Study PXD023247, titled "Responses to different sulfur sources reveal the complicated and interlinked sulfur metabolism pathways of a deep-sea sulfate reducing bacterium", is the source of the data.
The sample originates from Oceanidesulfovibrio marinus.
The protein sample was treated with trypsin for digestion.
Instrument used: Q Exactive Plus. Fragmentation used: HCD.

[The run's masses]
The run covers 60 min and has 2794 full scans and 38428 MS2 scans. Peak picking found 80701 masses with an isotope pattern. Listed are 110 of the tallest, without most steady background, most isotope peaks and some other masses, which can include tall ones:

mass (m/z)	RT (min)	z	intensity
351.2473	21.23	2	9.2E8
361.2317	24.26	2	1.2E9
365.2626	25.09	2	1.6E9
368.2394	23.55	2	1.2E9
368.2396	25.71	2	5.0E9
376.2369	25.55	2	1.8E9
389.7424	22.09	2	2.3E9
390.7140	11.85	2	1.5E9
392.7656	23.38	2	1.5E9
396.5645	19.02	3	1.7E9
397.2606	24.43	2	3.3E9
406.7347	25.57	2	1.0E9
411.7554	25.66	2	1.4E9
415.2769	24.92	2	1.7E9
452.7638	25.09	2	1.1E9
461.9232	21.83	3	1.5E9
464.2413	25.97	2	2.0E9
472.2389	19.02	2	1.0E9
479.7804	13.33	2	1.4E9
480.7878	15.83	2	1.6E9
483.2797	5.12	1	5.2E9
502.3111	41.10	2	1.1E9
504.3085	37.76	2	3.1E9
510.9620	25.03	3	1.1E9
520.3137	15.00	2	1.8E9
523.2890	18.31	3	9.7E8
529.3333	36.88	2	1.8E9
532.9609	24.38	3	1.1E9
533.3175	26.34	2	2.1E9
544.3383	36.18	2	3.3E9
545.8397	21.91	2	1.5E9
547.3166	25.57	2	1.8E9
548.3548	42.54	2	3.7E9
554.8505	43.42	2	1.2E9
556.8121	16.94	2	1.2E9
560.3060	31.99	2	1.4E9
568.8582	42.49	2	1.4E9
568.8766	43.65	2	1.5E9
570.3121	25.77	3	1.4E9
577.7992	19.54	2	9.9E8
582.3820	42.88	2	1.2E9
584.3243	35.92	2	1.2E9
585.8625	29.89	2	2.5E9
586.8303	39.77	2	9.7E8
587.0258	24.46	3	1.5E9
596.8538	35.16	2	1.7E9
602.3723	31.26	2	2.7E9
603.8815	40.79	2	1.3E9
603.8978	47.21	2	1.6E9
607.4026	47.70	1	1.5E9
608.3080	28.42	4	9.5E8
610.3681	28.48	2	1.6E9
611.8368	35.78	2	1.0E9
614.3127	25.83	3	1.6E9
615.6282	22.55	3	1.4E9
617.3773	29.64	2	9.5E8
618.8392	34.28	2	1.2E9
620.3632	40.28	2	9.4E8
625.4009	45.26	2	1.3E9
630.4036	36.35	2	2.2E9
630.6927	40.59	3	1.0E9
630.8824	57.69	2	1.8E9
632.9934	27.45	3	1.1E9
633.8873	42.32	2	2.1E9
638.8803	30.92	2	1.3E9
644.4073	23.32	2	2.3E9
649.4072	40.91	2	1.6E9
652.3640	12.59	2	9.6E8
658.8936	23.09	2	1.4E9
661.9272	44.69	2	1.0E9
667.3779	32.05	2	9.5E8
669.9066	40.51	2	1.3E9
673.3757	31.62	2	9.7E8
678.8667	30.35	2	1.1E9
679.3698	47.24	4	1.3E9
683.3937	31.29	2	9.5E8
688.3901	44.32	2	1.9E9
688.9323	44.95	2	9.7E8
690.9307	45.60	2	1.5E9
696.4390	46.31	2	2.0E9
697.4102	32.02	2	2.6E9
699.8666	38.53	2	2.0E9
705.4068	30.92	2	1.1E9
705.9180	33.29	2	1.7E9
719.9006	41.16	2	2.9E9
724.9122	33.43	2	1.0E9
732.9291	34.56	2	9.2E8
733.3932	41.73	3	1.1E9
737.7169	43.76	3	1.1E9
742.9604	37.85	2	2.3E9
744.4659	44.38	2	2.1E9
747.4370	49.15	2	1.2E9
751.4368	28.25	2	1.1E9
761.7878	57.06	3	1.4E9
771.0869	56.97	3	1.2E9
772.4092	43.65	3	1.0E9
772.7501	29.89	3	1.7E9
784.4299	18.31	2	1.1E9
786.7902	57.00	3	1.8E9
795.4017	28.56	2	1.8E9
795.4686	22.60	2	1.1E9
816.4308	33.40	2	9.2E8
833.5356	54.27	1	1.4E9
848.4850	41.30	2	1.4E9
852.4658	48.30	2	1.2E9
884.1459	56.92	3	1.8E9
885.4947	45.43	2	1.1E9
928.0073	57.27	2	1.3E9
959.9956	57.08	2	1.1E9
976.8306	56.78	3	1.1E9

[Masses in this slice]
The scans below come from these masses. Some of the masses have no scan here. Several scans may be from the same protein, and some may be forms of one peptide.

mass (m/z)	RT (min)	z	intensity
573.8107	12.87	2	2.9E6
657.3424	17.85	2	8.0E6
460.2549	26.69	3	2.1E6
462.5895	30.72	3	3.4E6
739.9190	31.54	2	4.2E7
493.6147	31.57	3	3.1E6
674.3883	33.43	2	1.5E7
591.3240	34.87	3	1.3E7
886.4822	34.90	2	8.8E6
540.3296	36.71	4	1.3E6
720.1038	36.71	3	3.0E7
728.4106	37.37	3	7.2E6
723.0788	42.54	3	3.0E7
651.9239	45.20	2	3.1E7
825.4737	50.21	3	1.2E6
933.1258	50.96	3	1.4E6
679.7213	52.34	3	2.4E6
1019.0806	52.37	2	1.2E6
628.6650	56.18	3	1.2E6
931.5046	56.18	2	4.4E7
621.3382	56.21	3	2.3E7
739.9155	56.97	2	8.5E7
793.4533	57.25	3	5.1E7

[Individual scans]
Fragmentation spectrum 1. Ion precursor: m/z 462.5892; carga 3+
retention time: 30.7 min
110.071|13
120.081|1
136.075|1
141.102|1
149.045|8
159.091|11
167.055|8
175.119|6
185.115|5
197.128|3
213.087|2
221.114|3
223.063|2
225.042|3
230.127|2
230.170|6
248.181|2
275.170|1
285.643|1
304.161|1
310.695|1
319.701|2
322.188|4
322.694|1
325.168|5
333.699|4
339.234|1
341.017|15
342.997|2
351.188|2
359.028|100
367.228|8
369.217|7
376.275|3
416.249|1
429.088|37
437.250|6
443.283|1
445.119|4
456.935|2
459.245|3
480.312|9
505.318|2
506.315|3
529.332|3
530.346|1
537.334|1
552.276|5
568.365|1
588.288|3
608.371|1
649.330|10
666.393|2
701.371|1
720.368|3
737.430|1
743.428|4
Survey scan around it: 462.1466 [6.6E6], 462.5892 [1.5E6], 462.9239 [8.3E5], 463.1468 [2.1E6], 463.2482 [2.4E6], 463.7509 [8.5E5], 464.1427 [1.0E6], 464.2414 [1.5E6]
Assigned peaks: 175.119 = y1, 437.250 = y3, 552.276 = y4, 649.330 = y5, 325.168 = y5++, 720.368 = y6, 367.228 = b1, 480.312 = b2, 666.393 = b3, 333.699 = b3++, 737.430 = b4, 369.217 = b4++, 339.234 = a1, 110.071 = Imm-H, 136.075 = Imm-Y, 159.091 = Imm-W, 230.170 = tag ion
Best hit: [TMT6plex]-HLWAPDVYR
Confidence: firm, 99%
Protein: NADH-quinone oxidoreductase subunit N (nuoN, A0ABX6NHK7)

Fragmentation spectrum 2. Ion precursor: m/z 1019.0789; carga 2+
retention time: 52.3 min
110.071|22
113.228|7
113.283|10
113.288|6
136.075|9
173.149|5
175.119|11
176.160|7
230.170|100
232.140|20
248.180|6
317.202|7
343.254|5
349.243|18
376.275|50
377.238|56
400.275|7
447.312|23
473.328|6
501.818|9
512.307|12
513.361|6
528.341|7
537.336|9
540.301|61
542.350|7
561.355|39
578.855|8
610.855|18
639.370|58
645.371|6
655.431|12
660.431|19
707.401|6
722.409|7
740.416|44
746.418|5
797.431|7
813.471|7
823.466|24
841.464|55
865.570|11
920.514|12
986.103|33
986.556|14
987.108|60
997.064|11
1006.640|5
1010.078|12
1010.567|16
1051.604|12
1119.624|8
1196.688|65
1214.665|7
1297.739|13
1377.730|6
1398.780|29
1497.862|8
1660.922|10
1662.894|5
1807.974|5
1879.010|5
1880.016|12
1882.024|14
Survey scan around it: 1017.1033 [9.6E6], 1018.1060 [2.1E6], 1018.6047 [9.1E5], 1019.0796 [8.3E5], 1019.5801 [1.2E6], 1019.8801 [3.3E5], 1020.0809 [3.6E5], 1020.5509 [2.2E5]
Assigned peaks: 376.275 = y1, 447.312 = y2, 561.355 = y3, 986.556 = y6, 1196.688 = y8, 1297.739 = y9, 1398.780 = y10, 1497.862 = y11, 1660.922 = y12, 377.238 = b1, 540.301 = b2, 639.370 = b3, 740.416 = b4, 841.464 = b5, 1051.604 = b7, 1214.665 = b8, 1377.730 = b9, 722.409 = b4-H2O, 920.514 = b6-H2O, 349.243 = a1, 512.307 = a2, 813.471 = a5, 1010.078 = precursor-H2O++, 1010.567 = precursor-NH3++, 136.075 = Imm-Y, 230.170 = tag ion
Best hit: [TMT6plex]-FYVTTPIYYVNAK[TMT6plex]
Confidence: firm, 99%
Protein: Methionine--tRNA ligase (metG, A0ABX6NAD1)

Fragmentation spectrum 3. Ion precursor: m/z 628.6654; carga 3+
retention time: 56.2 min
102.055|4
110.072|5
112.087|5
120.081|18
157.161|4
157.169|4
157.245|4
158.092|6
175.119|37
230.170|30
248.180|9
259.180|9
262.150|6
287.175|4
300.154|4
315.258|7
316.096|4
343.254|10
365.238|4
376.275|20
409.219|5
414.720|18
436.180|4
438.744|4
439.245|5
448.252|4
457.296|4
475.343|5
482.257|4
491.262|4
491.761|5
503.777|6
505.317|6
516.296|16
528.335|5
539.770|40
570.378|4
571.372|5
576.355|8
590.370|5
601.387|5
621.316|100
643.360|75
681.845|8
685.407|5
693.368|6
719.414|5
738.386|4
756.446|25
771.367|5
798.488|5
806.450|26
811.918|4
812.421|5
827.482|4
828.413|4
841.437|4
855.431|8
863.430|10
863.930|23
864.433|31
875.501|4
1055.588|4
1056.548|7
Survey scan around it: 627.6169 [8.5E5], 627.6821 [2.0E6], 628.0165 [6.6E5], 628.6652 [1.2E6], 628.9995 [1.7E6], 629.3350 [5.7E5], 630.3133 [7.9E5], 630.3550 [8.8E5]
Assigned peaks: 175.119 = y1, 262.150 = y2, 409.219 = y3, 693.368 = y6, 806.450 = y7, 621.316 = y11++, 771.367 = y14++, 343.254 = b1, 457.296 = b2, 528.335 = b3, 643.360 = b4, 756.446 = b5, 827.482 = b6, 158.092 = y1-NH3, 315.258 = a1, 300.154 = ADL internal, 436.180 = LAND[Cation:Na] internal, 112.087 = Imm-R-NH3, 120.081 = Imm-F, 230.170 = tag ion
Best hit: [TMT6plex]-LNADLANDLGNLFSR plus a sodium ion in place of a proton (+21.982 Da), site not determined
Confidence: good, 90%
Protein: Methionine--tRNA ligase (metG, A0ABX6NAD1)

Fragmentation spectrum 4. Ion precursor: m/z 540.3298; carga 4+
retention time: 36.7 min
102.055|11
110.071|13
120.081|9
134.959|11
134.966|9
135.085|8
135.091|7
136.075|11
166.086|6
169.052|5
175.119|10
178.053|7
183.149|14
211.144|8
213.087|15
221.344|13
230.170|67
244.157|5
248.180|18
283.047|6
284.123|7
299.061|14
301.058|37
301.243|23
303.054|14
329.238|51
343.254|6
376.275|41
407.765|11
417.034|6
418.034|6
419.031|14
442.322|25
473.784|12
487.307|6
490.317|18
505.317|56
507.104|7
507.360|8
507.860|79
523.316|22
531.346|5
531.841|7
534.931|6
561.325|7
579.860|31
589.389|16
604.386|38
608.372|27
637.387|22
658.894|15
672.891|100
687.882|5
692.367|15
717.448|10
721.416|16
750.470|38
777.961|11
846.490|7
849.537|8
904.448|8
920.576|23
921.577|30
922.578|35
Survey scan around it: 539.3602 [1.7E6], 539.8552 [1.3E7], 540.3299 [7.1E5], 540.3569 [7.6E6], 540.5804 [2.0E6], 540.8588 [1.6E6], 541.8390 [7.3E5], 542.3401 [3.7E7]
Assigned peaks: 376.275 = y1, 505.317 = y2, 604.386 = y3, 407.765 = y5++, 473.784 = b4++, 523.316 = b5++, 579.860 = b6++, 608.372 = b7++, 672.891 = b8++, 721.416 = b9++, 777.961 = b10++, 487.307 = y2-H2O, 244.157 = y2-H2O++, 284.123 = GEP internal, 102.055 = Imm-E, 230.170 = tag ion
Best hit: [TMT6plex]-K[TMT6plex]TEEVLGEPLVEK[TMT6plex]
Confidence: firm, 99%
Protein: LysR family transcriptional regulator (DQK91_04885, A0A6P1ZP50)

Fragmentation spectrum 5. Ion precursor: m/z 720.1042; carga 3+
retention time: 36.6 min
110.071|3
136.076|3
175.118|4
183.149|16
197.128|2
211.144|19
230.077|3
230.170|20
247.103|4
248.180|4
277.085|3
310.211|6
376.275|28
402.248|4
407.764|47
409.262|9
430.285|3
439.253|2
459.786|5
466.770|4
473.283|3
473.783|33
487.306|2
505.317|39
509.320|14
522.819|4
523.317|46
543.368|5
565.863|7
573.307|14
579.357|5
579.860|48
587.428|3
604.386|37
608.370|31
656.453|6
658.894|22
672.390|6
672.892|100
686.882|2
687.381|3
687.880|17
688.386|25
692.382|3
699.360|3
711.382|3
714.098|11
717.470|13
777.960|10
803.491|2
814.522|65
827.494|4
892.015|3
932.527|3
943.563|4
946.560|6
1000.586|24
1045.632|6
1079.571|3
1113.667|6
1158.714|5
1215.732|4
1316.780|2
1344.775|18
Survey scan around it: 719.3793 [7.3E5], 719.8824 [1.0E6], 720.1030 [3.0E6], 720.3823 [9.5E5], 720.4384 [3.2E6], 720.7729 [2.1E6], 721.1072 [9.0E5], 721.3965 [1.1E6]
The same neutral mass as scan 4, in a different charge state and at about the same time. Shared peaks include that scan's b6++, b7++, b8++, b10++, y1, y2, y3 and y5++.
Assigned peaks: 376.275 = y1, 505.317 = y2, 604.386 = y3, 717.470 = y4, 814.522 = y5, 407.764 = y5++, 943.563 = y6, 1000.586 = y7, 1113.667 = y8, 587.428 = b1, 409.262 = b3++, 946.560 = b4, 473.783 = b4++, 1045.632 = b5, 523.317 = b5++, 1158.714 = b6, 579.860 = b6++, 1215.732 = b7, 608.370 = b7++, 1344.775 = b8, 672.892 = b8++, 777.960 = b10++, 827.494 = b11++, 892.015 = b12++, 487.306 = y2-H2O, 1316.780 = a8, 714.098 = precursor-H2O+++, 183.149 = PL-CO internal, 211.144 = PL internal, 310.211 = PLV internal, 439.253 = EPLV internal, 230.170 = tag ion
Best hit: [TMT6plex]-K[TMT6plex]TEEVLGEPLVEK[TMT6plex]
Confidence: firm, 99%
Protein: LysR family transcriptional regulator (DQK91_04885, A0A6P1ZP50)

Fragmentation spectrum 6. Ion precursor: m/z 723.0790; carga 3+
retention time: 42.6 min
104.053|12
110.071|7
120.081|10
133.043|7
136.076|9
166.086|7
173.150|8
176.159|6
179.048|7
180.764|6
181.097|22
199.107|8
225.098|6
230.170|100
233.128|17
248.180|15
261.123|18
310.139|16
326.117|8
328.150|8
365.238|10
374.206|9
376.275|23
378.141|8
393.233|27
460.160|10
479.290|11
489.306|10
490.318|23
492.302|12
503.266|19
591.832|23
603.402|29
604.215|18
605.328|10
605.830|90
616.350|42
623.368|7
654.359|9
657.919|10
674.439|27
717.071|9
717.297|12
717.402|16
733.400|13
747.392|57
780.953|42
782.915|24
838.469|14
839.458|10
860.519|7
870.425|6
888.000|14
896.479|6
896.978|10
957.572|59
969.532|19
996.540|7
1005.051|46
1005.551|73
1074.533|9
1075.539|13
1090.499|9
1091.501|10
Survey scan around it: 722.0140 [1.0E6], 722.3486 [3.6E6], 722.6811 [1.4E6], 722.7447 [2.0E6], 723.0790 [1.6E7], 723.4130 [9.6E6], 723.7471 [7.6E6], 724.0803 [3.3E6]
Assigned peaks: 376.275 = y1, 490.318 = y2, 603.402 = y3, 674.439 = y4, 860.519 = y5, 957.572 = y6, 479.290 = y6++, 657.919 = y7++, 780.953 = y9++, 838.469 = y10++, 888.000 = y11++, 393.233 = b1, 492.302 = b2, 605.830 = b6++, 654.359 = b7++, 747.392 = b8++, 782.915 = b9++, 839.458 = b10++, 896.479 = b11++, 365.238 = a1, 717.071 = precursor-H2O+++, 717.402 = precursor-NH3+++, 489.306 = MK[TMT6plex] internal, 104.053 = Imm-M, 136.076 = Imm-Y, 230.170 = tag ion, 896.978 = b11++ M+1
Best hit: [TMT6plex]-YVDDMK[TMT6plex]PWALNK[TMT6plex]
Confidence: firm, 99%
Protein: Methionine--tRNA ligase (metG, A0ABX6NAD1)

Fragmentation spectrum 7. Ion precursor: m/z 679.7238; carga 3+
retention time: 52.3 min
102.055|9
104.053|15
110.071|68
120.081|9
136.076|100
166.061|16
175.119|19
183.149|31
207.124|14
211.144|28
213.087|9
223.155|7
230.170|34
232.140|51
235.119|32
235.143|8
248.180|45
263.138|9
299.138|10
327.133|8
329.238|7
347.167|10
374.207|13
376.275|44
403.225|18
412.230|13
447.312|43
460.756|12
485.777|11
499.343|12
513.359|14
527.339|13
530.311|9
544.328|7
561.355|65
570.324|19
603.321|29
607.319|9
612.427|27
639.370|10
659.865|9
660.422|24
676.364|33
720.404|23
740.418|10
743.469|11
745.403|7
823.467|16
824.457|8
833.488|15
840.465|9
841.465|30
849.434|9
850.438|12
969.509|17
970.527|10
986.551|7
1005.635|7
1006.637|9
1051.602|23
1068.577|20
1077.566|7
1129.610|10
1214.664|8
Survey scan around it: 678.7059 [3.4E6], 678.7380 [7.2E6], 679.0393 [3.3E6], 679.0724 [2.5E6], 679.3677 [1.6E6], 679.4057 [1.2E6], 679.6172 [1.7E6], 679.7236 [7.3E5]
Same neutral mass as scan 2, in a different charge state and at about the same time. Shared peaks include scan 2's b4, b5, b7, b8, y1, y2, y3 and y6.
Assigned peaks: 376.275 = y1, 447.312 = y2, 561.355 = y3, 660.422 = y4, 986.551 = y6, 639.370 = b3, 740.418 = b4, 841.465 = b5, 1051.602 = b7, 1214.664 = b8, 544.328 = y3-NH3, 374.207 = PIY internal, 120.081 = Imm-F, 136.076 = Imm-Y, 230.170 = tag ion
Best hit: [TMT6plex]-FYVTTPIYYVNAK[TMT6plex]
Confidence: firm, 99%
Protein: Methionine--tRNA ligase (metG, A0ABX6NAD1)

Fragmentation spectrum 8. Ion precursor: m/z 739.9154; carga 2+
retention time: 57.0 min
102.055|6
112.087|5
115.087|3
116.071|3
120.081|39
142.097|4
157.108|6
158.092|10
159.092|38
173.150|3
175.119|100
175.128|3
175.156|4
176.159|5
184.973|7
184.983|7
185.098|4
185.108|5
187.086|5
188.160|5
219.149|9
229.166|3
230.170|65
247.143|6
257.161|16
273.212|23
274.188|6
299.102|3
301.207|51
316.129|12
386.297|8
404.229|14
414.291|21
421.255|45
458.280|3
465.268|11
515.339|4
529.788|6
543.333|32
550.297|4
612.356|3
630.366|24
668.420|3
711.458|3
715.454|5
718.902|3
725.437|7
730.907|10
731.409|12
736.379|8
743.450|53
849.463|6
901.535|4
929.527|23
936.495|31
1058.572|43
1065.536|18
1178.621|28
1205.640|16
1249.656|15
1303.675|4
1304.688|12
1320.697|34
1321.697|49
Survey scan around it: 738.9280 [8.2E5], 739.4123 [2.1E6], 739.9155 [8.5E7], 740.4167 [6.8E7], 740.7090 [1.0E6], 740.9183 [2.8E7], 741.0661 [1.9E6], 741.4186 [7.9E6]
Assigned peaks: 175.119 = y1, 274.188 = y2, 421.255 = y3, 550.297 = y4, 736.379 = y5, 849.463 = y6, 936.495 = y7, 1065.536 = y8, 1178.621 = y9, 301.207 = b1, 414.291 = b2, 543.333 = b3, 630.366 = b4, 743.450 = b5, 929.527 = b6, 1058.572 = b7, 1205.640 = b8, 157.108 = y1-H2O, 158.092 = y1-NH3, 257.161 = y2-NH3, 404.229 = y3-NH3, 612.356 = b4-H2O, 725.437 = b5-H2O, 273.212 = a1, 386.297 = a2, 515.339 = a3, 715.454 = a5, 901.535 = a6, 730.907 = precursor-H2O++, 219.149 = FV-CO internal, 247.143 = FV internal, 316.129 = WE internal, 102.055 = Imm-E, 112.087 = Imm-R-NH3, 120.081 = Imm-F, 159.092 = Imm-W, 230.170 = tag ion, 731.409 = precursor-H2O++ M+1
Best hit: [TMT6plex]-ALESLWEFVR
Confidence: firm, 99%
Protein: Methionine--tRNA ligase (metG, A0ABX6NAD1)

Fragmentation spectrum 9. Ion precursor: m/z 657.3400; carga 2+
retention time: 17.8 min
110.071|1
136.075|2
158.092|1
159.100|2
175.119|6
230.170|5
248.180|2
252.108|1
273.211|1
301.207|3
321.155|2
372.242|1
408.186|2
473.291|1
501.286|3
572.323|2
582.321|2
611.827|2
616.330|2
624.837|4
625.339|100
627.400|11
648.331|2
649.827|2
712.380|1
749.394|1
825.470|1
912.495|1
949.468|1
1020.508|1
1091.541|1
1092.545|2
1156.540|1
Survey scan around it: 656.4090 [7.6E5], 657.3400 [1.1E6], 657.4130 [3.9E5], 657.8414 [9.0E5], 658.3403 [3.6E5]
Assigned peaks: 175.119 = y1, 301.207 = b1, 372.242 = b2, 501.286 = b3, 572.323 = b4, 158.092 = y1-NH3, 321.155 = y2-NH3, 408.186 = y3-NH3, 749.394 = y7-CH4SO, 949.468 = y9-CH4SO, 712.380 = b6-CH4SO, 825.470 = b7-CH4SO, 912.495 = b8-CH4SO, 273.211 = a1, 473.291 = a3, 625.339 = precursor-CH4SO++, 648.331 = precursor-H2O++, 136.075 = Imm-Y, 230.170 = tag ion
Best hit: [TMT6plex]-AAEAM[Oxidation]GISYR
Confidence: good, 90%
Protein: LysR family transcriptional regulator (DQK91_04885, A0A6P1ZP50)

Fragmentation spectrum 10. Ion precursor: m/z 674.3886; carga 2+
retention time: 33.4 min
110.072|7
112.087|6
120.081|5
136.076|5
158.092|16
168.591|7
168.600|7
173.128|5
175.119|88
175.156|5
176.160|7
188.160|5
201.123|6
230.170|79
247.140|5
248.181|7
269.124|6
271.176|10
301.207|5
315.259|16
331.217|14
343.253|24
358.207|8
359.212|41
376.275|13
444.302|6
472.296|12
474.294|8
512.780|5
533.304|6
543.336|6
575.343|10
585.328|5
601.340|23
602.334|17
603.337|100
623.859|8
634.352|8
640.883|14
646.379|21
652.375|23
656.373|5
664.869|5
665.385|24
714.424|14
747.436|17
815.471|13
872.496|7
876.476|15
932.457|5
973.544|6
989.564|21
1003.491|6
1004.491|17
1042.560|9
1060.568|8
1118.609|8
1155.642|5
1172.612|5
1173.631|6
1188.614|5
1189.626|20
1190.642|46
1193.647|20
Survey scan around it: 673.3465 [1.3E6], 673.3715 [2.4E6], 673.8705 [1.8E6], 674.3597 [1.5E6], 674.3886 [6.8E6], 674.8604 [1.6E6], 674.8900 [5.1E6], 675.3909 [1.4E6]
Assigned peaks: 175.119 = y1, 533.304 = y5, 634.352 = y6, 747.436 = y7, 876.476 = y8, 989.564 = y9, 359.212 = b1, 472.296 = b2, 601.340 = b3, 714.424 = b4, 815.471 = b5, 872.496 = b6, 973.544 = b7, 1060.568 = b8, 158.092 = y1-NH3, 271.176 = y2-NH3, 358.207 = y3-NH3, 1042.560 = b8-H2O, 1155.642 = b9-H2O, 331.217 = a1, 444.302 = a2, 665.385 = precursor-H2O++, 112.087 = Imm-R-NH3, 230.170 = tag ion
Best hit: [TMT6plex]-EIELTGTSLR
Confidence: firm, 99%
Protein: Peptide transporter (DQK91_08420, A0A6P1ZLG3)

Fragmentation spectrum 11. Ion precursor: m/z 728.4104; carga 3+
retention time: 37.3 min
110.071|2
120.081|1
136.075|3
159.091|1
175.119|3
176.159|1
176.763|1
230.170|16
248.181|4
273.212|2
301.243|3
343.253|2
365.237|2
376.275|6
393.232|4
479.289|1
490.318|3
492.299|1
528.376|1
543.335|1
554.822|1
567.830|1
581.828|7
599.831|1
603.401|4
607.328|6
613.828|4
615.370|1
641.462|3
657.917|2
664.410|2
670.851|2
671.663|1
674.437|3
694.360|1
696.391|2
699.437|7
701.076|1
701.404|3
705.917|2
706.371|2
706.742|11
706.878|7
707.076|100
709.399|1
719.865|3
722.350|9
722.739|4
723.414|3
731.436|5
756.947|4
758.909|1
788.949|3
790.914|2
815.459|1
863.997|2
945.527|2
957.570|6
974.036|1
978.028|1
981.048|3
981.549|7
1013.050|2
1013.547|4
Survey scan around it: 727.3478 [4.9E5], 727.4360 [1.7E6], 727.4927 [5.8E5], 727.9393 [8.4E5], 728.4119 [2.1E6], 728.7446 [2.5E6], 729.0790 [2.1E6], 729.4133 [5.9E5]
Compared with scan 6, the neutral mass is about 15.99 Da heavier. Shared peaks include that scan's b2, y1, y2, y3, y4, y6, y6++ and y7++. Moved by the same mass, divided by the ion's charge: scan 6's b6++ to 613.828, b9++ to 790.914, y9++ to 788.949.
Assigned peaks: 376.275 = y1, 490.318 = y2, 603.401 = y3, 674.437 = y4, 957.570 = y6, 479.289 = y6++, 657.917 = y7++, 731.436 = y8++, 788.949 = y9++, 393.232 = b1, 492.299 = b2, 607.328 = b3, 722.350 = b4, 613.828 = b6++, 790.914 = b9++, 699.437 = y8-CH4SO++, 756.947 = y9-CH4SO++, 365.237 = a1, 694.360 = a4, 707.076 = precursor-CH4SO+++, 722.739 = precursor-NH3+++, 136.075 = Imm-Y, 159.091 = Imm-W, 230.170 = tag ion
Best hit: [TMT6plex]-YVDDM[Oxidation]K[TMT6plex]PWALNK[TMT6plex]
Confidence: firm, 99%
Protein: Methionine--tRNA ligase (metG, A0ABX6NAD1)

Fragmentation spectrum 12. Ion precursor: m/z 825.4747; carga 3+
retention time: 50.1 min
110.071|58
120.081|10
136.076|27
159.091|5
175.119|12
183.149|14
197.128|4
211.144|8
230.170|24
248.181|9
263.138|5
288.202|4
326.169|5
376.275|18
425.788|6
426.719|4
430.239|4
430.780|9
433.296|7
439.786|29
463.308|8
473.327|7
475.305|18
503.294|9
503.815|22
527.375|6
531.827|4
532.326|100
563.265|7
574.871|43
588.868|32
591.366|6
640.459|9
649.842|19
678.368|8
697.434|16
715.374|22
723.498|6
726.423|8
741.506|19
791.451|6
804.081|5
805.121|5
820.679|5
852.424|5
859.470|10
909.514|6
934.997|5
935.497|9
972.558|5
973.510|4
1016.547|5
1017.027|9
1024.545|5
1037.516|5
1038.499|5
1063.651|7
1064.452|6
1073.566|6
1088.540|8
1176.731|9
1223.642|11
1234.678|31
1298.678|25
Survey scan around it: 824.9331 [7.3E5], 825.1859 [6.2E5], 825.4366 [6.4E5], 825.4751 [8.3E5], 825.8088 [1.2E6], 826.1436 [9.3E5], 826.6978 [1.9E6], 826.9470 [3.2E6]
Assigned peaks: 175.119 = y1, 697.434 = y7, 973.510 = y9, 1088.540 = y10, 1298.678 = y12, 649.842 = y12++, 527.375 = b3, 640.459 = b4, 741.506 = b5, 439.786 = b6++, 475.305 = b7++, 503.815 = b8++, 1063.651 = b9, 532.326 = b9++, 1176.731 = b10, 588.868 = b10++, 909.514 = y9-CH4SO, 1024.545 = y10-CH4SO, 1234.678 = y12-CH4SO, 723.498 = b5-H2O, 430.780 = b6-H2O++, 183.149 = IP-CO internal, 197.128 = PV internal, 211.144 = IP internal, 326.169 = PID internal, 110.071 = Imm-H, 230.170 = tag ion
Best hit: [TMT6plex]-ALLLTHAGGIPIDM[Oxidation]EPVAALAR
Confidence: firm, 99%
Protein: Glutamine--scyllo-inositol aminotransferase (DQK91_07735, A0A6P1ZIA0)

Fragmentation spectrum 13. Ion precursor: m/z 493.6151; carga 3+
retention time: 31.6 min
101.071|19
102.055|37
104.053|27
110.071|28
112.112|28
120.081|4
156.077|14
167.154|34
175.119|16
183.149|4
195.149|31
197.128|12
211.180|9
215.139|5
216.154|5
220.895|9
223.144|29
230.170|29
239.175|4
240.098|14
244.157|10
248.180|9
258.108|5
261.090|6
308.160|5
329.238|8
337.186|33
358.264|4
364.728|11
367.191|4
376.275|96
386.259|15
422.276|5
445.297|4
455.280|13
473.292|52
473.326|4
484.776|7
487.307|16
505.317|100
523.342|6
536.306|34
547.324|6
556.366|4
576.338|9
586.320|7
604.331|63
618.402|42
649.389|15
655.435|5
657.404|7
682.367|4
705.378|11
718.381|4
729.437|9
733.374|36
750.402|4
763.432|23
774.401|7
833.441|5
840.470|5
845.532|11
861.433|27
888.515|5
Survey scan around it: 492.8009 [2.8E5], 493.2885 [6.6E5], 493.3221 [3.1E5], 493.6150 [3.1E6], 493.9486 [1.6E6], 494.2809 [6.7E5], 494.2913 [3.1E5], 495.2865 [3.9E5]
Assigned peaks: 376.275 = y1, 505.317 = y2, 618.402 = y3, 386.259 = b2, 473.292 = b3, 604.331 = b4, 733.374 = b5, 861.433 = b6, 487.307 = y2-H2O, 244.157 = y2-H2O++, 729.437 = y4-NH3, 364.728 = y4-H2O++, 455.280 = b3-H2O, 586.320 = b4-H2O, 358.264 = a2, 445.297 = a3, 576.338 = a4, 705.378 = a5, 833.441 = a6, 240.098 = EQ-H2O internal, 258.108 = EQ internal, 261.090 = ME internal, 101.071 = Imm-Q, 102.055 = Imm-E, 104.053 = Imm-M, 230.170 = tag ion
Best hit: [TMT6plex]-GVSMEQLEK[TMT6plex]
Confidence: firm, 99%
Protein: Hydrogenase iron-sulfur subunit (DQK91_21725, A0A6P1ZBX7)

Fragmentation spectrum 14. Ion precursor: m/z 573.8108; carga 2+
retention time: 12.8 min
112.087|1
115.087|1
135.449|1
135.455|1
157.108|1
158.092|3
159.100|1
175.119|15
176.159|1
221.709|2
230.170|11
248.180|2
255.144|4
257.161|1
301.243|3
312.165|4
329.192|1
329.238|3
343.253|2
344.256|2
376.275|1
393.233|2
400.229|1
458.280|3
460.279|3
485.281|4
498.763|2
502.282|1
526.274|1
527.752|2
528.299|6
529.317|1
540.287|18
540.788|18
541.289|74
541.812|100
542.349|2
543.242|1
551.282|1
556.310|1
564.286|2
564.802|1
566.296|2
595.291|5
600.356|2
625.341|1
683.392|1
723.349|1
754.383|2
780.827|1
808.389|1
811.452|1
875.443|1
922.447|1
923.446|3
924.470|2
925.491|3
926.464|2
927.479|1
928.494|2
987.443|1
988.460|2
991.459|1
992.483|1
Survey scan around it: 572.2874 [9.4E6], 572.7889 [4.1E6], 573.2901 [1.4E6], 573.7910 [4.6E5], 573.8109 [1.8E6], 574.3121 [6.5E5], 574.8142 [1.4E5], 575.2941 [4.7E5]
Assigned peaks: 175.119 = y1, 329.192 = y3, 400.229 = y4, 329.238 = b1, 458.280 = b2, 529.317 = b3, 600.356 = b4, 875.443 = b7, 157.108 = y1-H2O, 158.092 = y1-NH3, 255.144 = y2-NH3, 312.165 = y3-NH3, 625.341 = y7-CH4SO, 754.383 = y8-CH4SO, 683.392 = b5-CH4SO, 811.452 = b7-CH4SO, 301.243 = a1, 541.812 = precursor-CH4SO++, 564.802 = precursor-H2O++, 112.087 = Imm-R-NH3, 230.170 = tag ion
Best hit: [TMT6plex]-VEAAM[Oxidation]AGPR
Confidence: good, 90%
Protein: Glutamine--scyllo-inositol aminotransferase (DQK91_07735, A0A6P1ZIA0)

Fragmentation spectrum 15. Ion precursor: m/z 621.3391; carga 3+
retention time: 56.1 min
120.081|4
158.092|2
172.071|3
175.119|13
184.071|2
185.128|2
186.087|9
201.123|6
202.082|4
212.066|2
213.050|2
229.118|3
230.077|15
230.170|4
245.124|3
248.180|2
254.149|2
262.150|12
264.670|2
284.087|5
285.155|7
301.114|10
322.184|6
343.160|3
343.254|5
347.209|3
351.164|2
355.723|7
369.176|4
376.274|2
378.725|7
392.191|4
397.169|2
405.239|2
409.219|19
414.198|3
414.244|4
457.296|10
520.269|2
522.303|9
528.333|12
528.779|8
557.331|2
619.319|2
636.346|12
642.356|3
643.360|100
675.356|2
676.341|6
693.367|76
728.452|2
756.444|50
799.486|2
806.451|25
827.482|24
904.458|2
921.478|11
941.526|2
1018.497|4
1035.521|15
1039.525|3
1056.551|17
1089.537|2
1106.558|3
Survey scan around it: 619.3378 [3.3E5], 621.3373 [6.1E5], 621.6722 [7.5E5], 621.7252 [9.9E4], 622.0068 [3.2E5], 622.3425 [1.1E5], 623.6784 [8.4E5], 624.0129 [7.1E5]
Against scan 3, this peptide measures about 21.98 Da lighter. Shared peaks include that scan's b4, b5, b6, y1, y2, y3, y6 and y7.
Assigned peaks: 175.119 = y1, 262.150 = y2, 409.219 = y3, 522.303 = y4, 636.346 = y5, 693.367 = y6, 806.451 = y7, 921.478 = y8, 1035.521 = y9, 1106.558 = y10, 343.254 = b1, 457.296 = b2, 528.333 = b3, 643.360 = b4, 756.444 = b5, 827.482 = b6, 941.526 = b7, 1056.551 = b8, 158.092 = y1-NH3, 245.124 = y2-NH3, 392.191 = y3-NH3, 619.319 = y5-NH3, 675.356 = y6-H2O, 676.341 = y6-NH3, 904.458 = y8-NH3, 1018.497 = y9-NH3, 1089.537 = y10-NH3, 1039.525 = b8-NH3, 728.452 = a5, 799.486 = a6, 172.071 = GN internal, 185.128 = LA internal, 186.087 = NA internal, 201.123 = DL-CO internal, 202.082 = ND-CO internal, 229.118 = DL internal, 230.077 = ND internal, 285.155 = LGN internal, 301.114 = NAD internal, 343.160 = NDL internal, 414.198 = NADL internal, 120.081 = Imm-F, 230.170 = tag ion
Best hit: [TMT6plex]-LNADLANDLGNLFSR
Confidence: firm, 99%
Protein: Methionine--tRNA ligase (metG, A0ABX6NAD1)

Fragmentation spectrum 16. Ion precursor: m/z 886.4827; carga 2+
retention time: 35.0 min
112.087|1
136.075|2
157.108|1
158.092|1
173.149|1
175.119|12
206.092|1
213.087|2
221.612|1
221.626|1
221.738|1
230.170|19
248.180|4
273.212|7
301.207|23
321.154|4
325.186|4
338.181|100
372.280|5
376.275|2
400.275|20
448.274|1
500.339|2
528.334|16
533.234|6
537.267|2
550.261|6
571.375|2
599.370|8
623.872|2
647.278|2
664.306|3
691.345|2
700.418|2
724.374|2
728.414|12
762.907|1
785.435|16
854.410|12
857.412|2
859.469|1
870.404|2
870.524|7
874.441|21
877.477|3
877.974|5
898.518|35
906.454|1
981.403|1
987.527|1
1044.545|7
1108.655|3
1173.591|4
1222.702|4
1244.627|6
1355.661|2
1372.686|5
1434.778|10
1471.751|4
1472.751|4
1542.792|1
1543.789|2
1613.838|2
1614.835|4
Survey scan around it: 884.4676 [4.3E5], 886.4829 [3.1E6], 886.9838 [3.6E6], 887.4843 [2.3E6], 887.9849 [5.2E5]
Assigned peaks: 175.119 = y1, 338.181 = y2, 550.261 = y4, 664.306 = y5, 874.441 = y7, 987.527 = y8, 1044.545 = y9, 1173.591 = y10, 1244.627 = y11, 1372.686 = y12, 1471.751 = y13, 301.207 = b1, 400.275 = b2, 528.334 = b3, 599.370 = b4, 728.414 = b5, 785.435 = b6, 898.518 = b7, 1108.655 = b9, 1222.702 = b10, 1434.778 = b12, 157.108 = y1-H2O, 158.092 = y1-NH3, 321.154 = y2-NH3, 533.234 = y4-NH3, 647.278 = y5-NH3, 857.412 = y7-NH3, 1355.661 = y12-NH3, 273.212 = a1, 372.280 = a2, 500.339 = a3, 571.375 = a4, 700.418 = a5, 870.524 = a7, 877.477 = precursor-H2O++, 877.974 = precursor-NH3++, 213.087 = PD internal, 325.186 = PIN internal, 537.267 = PINPD internal, 112.087 = Imm-R-NH3, 136.075 = Imm-Y, 230.170 = tag ion, 1472.751 = y13 M+1
Best hit: [TMT6plex]-AVQAEGIPINPDYR
Confidence: firm, 99%
Protein: Glutamine--scyllo-inositol aminotransferase (DQK91_07735, A0A6P1ZIA0)

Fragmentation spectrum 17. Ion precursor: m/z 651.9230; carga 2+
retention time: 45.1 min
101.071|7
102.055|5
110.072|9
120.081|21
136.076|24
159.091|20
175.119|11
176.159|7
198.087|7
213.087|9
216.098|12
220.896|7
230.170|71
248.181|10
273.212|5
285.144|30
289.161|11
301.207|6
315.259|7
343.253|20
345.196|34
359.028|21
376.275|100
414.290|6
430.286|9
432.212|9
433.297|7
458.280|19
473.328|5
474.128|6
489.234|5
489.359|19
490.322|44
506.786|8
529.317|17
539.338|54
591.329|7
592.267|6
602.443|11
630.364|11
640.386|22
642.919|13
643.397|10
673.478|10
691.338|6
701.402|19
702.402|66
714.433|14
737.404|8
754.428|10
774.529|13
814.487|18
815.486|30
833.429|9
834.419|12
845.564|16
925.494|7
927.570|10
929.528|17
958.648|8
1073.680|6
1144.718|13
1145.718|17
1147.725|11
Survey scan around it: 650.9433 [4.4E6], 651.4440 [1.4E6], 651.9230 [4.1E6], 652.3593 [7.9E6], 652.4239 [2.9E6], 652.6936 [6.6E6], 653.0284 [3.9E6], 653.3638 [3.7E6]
Assigned peaks: 376.275 = y1, 489.359 = y2, 602.443 = y3, 673.478 = y4, 774.529 = y5, 845.564 = y6, 958.648 = y7, 345.196 = b1, 458.280 = b2, 529.317 = b3, 630.364 = b4, 701.402 = b5, 814.487 = b6, 927.570 = b7, 430.286 = a2, 642.919 = precursor-H2O++, 230.170 = tag ion
Best hit: [TMT6plex]-DIATALLK[TMT6plex]
Confidence: firm, 99%
Protein: Glutamine--scyllo-inositol aminotransferase (DQK91_07735, A0A6P1ZIA0)

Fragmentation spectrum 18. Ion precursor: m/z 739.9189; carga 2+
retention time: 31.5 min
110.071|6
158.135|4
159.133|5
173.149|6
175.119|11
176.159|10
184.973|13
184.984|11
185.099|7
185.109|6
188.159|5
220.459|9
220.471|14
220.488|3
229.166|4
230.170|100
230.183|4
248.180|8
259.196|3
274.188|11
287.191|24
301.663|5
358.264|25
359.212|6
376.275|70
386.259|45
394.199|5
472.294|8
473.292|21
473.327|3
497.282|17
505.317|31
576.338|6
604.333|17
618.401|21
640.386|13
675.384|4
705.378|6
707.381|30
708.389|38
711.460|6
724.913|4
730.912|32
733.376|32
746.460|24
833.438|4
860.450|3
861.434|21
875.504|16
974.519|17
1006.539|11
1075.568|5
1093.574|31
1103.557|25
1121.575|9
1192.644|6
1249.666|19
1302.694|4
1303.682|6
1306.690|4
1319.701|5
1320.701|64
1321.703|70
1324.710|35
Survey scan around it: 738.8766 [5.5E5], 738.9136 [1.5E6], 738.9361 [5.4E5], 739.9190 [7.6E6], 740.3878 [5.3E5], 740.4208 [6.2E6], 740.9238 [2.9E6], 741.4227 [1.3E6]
The same neutral mass as scan 13, at another charge and at about the same time. Shared peaks include that scan's b2, b3, b4, b5, b6, y1, y2 and y3.
Assigned peaks: 376.275 = y1, 505.317 = y2, 618.401 = y3, 746.460 = y4, 875.504 = y5, 1006.539 = y6, 1093.574 = y7, 1192.644 = y8, 287.191 = b1, 386.259 = b2, 473.292 = b3, 604.333 = b4, 733.376 = b5, 861.434 = b6, 974.519 = b7, 1103.557 = b8, 1075.568 = y7-H2O, 259.196 = a1, 358.264 = a2, 576.338 = a4, 705.378 = a5, 833.438 = a6, 730.912 = precursor-H2O++, 230.170 = tag ion
Best hit: [TMT6plex]-GVSMEQLEK[TMT6plex]
Confidence: firm, 99%
Protein: Hydrogenase iron-sulfur subunit (DQK91_21725, A0A6P1ZBX7)

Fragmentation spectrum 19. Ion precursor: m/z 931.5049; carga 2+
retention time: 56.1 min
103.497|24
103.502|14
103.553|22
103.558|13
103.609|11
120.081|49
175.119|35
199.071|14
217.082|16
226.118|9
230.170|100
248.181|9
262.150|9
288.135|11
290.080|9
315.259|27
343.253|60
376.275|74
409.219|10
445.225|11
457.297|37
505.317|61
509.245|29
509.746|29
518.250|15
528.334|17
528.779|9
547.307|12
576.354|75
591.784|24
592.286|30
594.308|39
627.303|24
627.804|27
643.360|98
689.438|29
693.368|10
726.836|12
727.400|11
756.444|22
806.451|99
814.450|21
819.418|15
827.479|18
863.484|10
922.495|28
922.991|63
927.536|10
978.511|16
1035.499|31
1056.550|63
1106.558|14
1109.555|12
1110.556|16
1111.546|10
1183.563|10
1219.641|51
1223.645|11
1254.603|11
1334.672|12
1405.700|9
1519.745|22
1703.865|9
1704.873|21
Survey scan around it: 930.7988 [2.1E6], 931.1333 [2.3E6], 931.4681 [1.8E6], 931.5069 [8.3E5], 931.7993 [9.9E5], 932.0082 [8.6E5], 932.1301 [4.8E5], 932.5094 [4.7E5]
The same neutral mass as scan 15, at another charge and at about the same time. The peaks in common include that scan's b6, b8, y1, y2, y3, y6, y7 and y10.
Assigned peaks: 175.119 = y1, 262.150 = y2, 409.219 = y3, 693.368 = y6, 806.451 = y7, 1106.558 = y10, 1219.641 = y11, 1334.672 = y12, 1405.700 = y13, 1519.745 = y14, 343.253 = b1, 457.297 = b2, 528.334 = b3, 643.360 = b4, 756.444 = b5, 827.479 = b6, 1056.550 = b8, 509.746 = y9-NH3++, 315.259 = a1, 922.495 = precursor-H2O++, 922.991 = precursor-NH3++, 120.081 = Imm-F, 230.170 = tag ion
Best hit: [TMT6plex]-LNADLANDLGNLFSR
Confidence: firm, 99%
Protein: Methionine--tRNA ligase (metG, A0ABX6NAD1)

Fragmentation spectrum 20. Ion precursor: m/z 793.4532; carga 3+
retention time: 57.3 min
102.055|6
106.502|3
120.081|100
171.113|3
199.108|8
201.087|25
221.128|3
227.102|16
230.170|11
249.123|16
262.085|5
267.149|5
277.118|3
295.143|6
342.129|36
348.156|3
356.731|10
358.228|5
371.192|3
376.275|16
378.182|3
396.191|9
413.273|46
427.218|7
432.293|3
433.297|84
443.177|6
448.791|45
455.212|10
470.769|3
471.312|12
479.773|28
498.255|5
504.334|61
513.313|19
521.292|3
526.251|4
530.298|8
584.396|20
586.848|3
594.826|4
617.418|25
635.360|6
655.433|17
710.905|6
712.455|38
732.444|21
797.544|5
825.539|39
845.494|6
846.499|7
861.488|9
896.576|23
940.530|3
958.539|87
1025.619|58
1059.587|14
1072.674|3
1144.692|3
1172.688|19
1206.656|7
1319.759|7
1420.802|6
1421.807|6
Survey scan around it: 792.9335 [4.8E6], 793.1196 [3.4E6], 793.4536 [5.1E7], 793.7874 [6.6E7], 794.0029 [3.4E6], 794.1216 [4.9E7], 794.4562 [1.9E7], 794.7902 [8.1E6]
Assigned peaks: 376.275 = y1, 433.297 = y2, 504.334 = y3, 617.418 = y4, 732.444 = y5, 861.488 = y6, 958.539 = y7, 479.773 = y7++, 1059.587 = y8, 530.298 = y8++, 1206.656 = y9, 358.228 = b1, 471.312 = b2, 584.396 = b3, 655.433 = b4, 712.455 = b5, 825.539 = b6, 896.576 = b7, 1025.619 = b8, 1172.688 = b9, 1319.759 = b10, 1420.802 = b11, 940.530 = y7-H2O, 470.769 = y7-H2O++, 521.292 = y8-H2O++, 594.826 = y9-H2O++, 797.544 = a6, 1144.692 = a9, 171.113 = GL internal, 199.108 = TP internal, 201.087 = AE internal, 221.128 = FT-CO internal, 227.102 = PE internal, 249.123 = FT internal, 267.149 = FF-CO internal, 277.118 = EF internal, 295.143 = FF internal, 342.129 = PED internal, 348.156 = AEF internal, 371.192 = GLAE internal, 378.182 = FFT-H2O internal, 396.191 = FFT internal, 443.177 = TPED internal, 455.212 = PEDL internal, 526.251 = PEDLA internal, 102.055 = Imm-E, 120.081 = Imm-F, 230.170 = tag ion, 1421.807 = b11 M+1
Best hit: [TMT6plex]-QIIAGLAEFFTPEDLAGK[TMT6plex]
Confidence: firm, 99%
Protein: Methionine--tRNA ligase (metG, A0ABX6NAD1)

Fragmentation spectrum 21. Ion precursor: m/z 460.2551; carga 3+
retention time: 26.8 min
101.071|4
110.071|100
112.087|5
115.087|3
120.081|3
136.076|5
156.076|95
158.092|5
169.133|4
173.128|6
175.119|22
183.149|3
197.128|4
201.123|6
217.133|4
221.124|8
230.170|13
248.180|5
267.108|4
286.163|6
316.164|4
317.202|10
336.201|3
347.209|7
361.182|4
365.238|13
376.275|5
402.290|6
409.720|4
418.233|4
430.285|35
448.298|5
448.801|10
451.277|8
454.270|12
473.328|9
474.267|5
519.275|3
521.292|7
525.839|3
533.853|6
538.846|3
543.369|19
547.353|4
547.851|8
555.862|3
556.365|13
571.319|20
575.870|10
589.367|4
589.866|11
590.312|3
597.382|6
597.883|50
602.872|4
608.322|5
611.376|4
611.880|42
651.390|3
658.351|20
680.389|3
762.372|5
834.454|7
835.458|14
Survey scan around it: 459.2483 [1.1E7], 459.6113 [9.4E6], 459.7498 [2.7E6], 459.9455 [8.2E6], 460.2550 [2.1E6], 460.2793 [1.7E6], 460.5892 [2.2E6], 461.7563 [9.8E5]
Assigned peaks: 175.119 = y1, 361.182 = y3, 474.267 = y4, 571.319 = y5, 286.163 = y5++, 658.351 = y6, 521.292 = b3, 608.322 = b4, 158.092 = y1-NH3, 590.312 = b4-H2O, 112.087 = Imm-R-NH3, 136.076 = Imm-Y, 230.170 = tag ion
Best hit: [TMT6plex]-AGYSLSPLGER
Confidence: good, 90%
Protein: LysR family transcriptional regulator (DQK91_04885, A0A6P1ZP50)

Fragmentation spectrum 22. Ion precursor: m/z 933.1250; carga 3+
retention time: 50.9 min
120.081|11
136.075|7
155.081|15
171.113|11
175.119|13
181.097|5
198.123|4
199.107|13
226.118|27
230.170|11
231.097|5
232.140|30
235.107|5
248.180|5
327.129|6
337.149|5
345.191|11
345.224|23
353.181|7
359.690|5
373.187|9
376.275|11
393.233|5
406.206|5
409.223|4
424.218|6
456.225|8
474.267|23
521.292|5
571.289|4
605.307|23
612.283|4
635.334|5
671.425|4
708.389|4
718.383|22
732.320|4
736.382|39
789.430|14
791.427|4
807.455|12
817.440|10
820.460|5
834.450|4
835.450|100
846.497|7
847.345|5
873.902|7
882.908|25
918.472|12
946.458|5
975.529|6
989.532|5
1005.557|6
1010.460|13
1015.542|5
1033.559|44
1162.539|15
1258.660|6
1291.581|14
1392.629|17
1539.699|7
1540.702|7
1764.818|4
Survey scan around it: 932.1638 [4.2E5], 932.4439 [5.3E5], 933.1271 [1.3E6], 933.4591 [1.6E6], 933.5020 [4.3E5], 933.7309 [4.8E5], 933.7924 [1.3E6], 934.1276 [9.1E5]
Assigned peaks: 175.119 = y1, 232.140 = y2, 345.224 = y3, 474.267 = y4, 605.307 = y5, 789.430 = y7, 918.472 = y8, 1162.539 = y10, 1291.581 = y11, 1392.629 = y12, 1539.699 = y13, 1764.818 = y16, 882.908 = y16++, 393.233 = b1, 521.292 = b2, 635.334 = b4, 736.382 = b5, 835.450 = b6, 1033.559 = b8, 1258.660 = b11, 873.902 = y16-H2O++, 817.440 = b6-H2O, 1015.542 = b8-H2O, 708.389 = a5, 807.455 = a6, 1005.557 = a8, 155.081 = PG internal, 171.113 = LG internal, 181.097 = PT-H2O internal, 199.107 = PT internal, 226.118 = PGA internal, 231.097 = TE internal, 353.181 = PTPG internal, 373.187 = PGAF internal, 424.218 = PTPGA internal, 571.289 = PTPGAF internal, 120.081 = Imm-F, 136.075 = Imm-Y, 230.170 = tag ion, 1540.702 = y13 M+1
Best hit: [TMT6plex]-YQGGTVPTPGAFTEEDEALMELGR
Confidence: firm, 99%
Protein: Methionine--tRNA ligase (metG, A0ABX6NAD1)

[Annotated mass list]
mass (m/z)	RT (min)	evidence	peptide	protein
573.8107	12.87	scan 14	[TMT6plex]-VEAAM[Oxidation]AGPR	Glutamine--scyllo-inositol aminotransferase (A0A6P1ZIA0)
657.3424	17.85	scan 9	[TMT6plex]-AAEAM[Oxidation]GISYR	LysR family transcriptional regulator (A0A6P1ZP50)
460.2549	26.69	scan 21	[TMT6plex]-AGYSLSPLGER	LysR family transcriptional regulator (A0A6P1ZP50)
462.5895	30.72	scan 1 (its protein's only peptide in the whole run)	[TMT6plex]-HLWAPDVYR	nuoN (rests on one peptide)
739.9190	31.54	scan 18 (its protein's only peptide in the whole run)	[TMT6plex]-GVSMEQLEK[TMT6plex]	Hydrogenase iron-sulfur subunit (A0A6P1ZBX7) (rests on one peptide)
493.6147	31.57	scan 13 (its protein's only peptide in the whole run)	[TMT6plex]-GVSMEQLEK[TMT6plex]	Hydrogenase iron-sulfur subunit (A0A6P1ZBX7) (rests on one peptide)
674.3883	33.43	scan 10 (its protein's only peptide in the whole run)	[TMT6plex]-EIELTGTSLR	Peptide transporter (A0A6P1ZLG3) (rests on one peptide)
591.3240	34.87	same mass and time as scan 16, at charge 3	[TMT6plex]-AVQAEGIPINPDYR	Glutamine--scyllo-inositol aminotransferase (A0A6P1ZIA0)
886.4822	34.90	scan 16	[TMT6plex]-AVQAEGIPINPDYR	Glutamine--scyllo-inositol aminotransferase (A0A6P1ZIA0)
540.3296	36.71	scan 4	[TMT6plex]-K[TMT6plex]TEEVLGEPLVEK[TMT6plex]	LysR family transcriptional regulator (A0A6P1ZP50)
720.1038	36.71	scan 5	[TMT6plex]-K[TMT6plex]TEEVLGEPLVEK[TMT6plex]	LysR family transcriptional regulator (A0A6P1ZP50)
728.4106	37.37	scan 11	[TMT6plex]-YVDDM[Oxidation]K[TMT6plex]PWALNK[TMT6plex]	metG
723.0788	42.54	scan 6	[TMT6plex]-YVDDMK[TMT6plex]PWALNK[TMT6plex]	metG
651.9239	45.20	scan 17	[TMT6plex]-DIATALLK[TMT6plex]	Glutamine--scyllo-inositol aminotransferase (A0A6P1ZIA0)
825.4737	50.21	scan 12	[TMT6plex]-ALLLTHAGGIPIDM[Oxidation]EPVAALAR	Glutamine--scyllo-inositol aminotransferase (A0A6P1ZIA0)
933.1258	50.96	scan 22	[TMT6plex]-YQGGTVPTPGAFTEEDEALMELGR	metG
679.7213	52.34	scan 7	[TMT6plex]-FYVTTPIYYVNAK[TMT6plex]	metG
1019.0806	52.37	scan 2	[TMT6plex]-FYVTTPIYYVNAK[TMT6plex]	metG
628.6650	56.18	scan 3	[TMT6plex]-LNADLANDLGNLFSR, carrying a sodium ion in place of a proton (+21.982 Da) at an undetermined site	metG
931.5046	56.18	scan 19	[TMT6plex]-LNADLANDLGNLFSR	metG
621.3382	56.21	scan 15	[TMT6plex]-LNADLANDLGNLFSR	metG
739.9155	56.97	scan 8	[TMT6plex]-ALESLWEFVR	metG
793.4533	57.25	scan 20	[TMT6plex]-QIIAGLAEFFTPEDLAGK[TMT6plex]	metG

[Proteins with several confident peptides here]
- Scans 2, 3, 6, 7, 8, 11, 15, 19, 20 and 22: 6 peptides of Methionine--tRNA ligase (metG, A0ABX6NAD1). These scans cover residues 4-16, 344-358, 366-389, 407-416, 421-432 and 589-606 of its 653 residues.
- Scans 4, 5, 9 and 21: 3 peptides of LysR family transcriptional regulator (DQK91_04885, A0A6P1ZP50). These scans cover residues 23-32, 40-52 and 58-68 of its 104 residues.
- Scans 12, 14, 16 and 17: 4 peptides of Glutamine--scyllo-inositol aminotransferase (DQK91_07735, A0A6P1ZIA0). These scans cover residues 186-207, 373-386 and 431-447 of its 448 residues.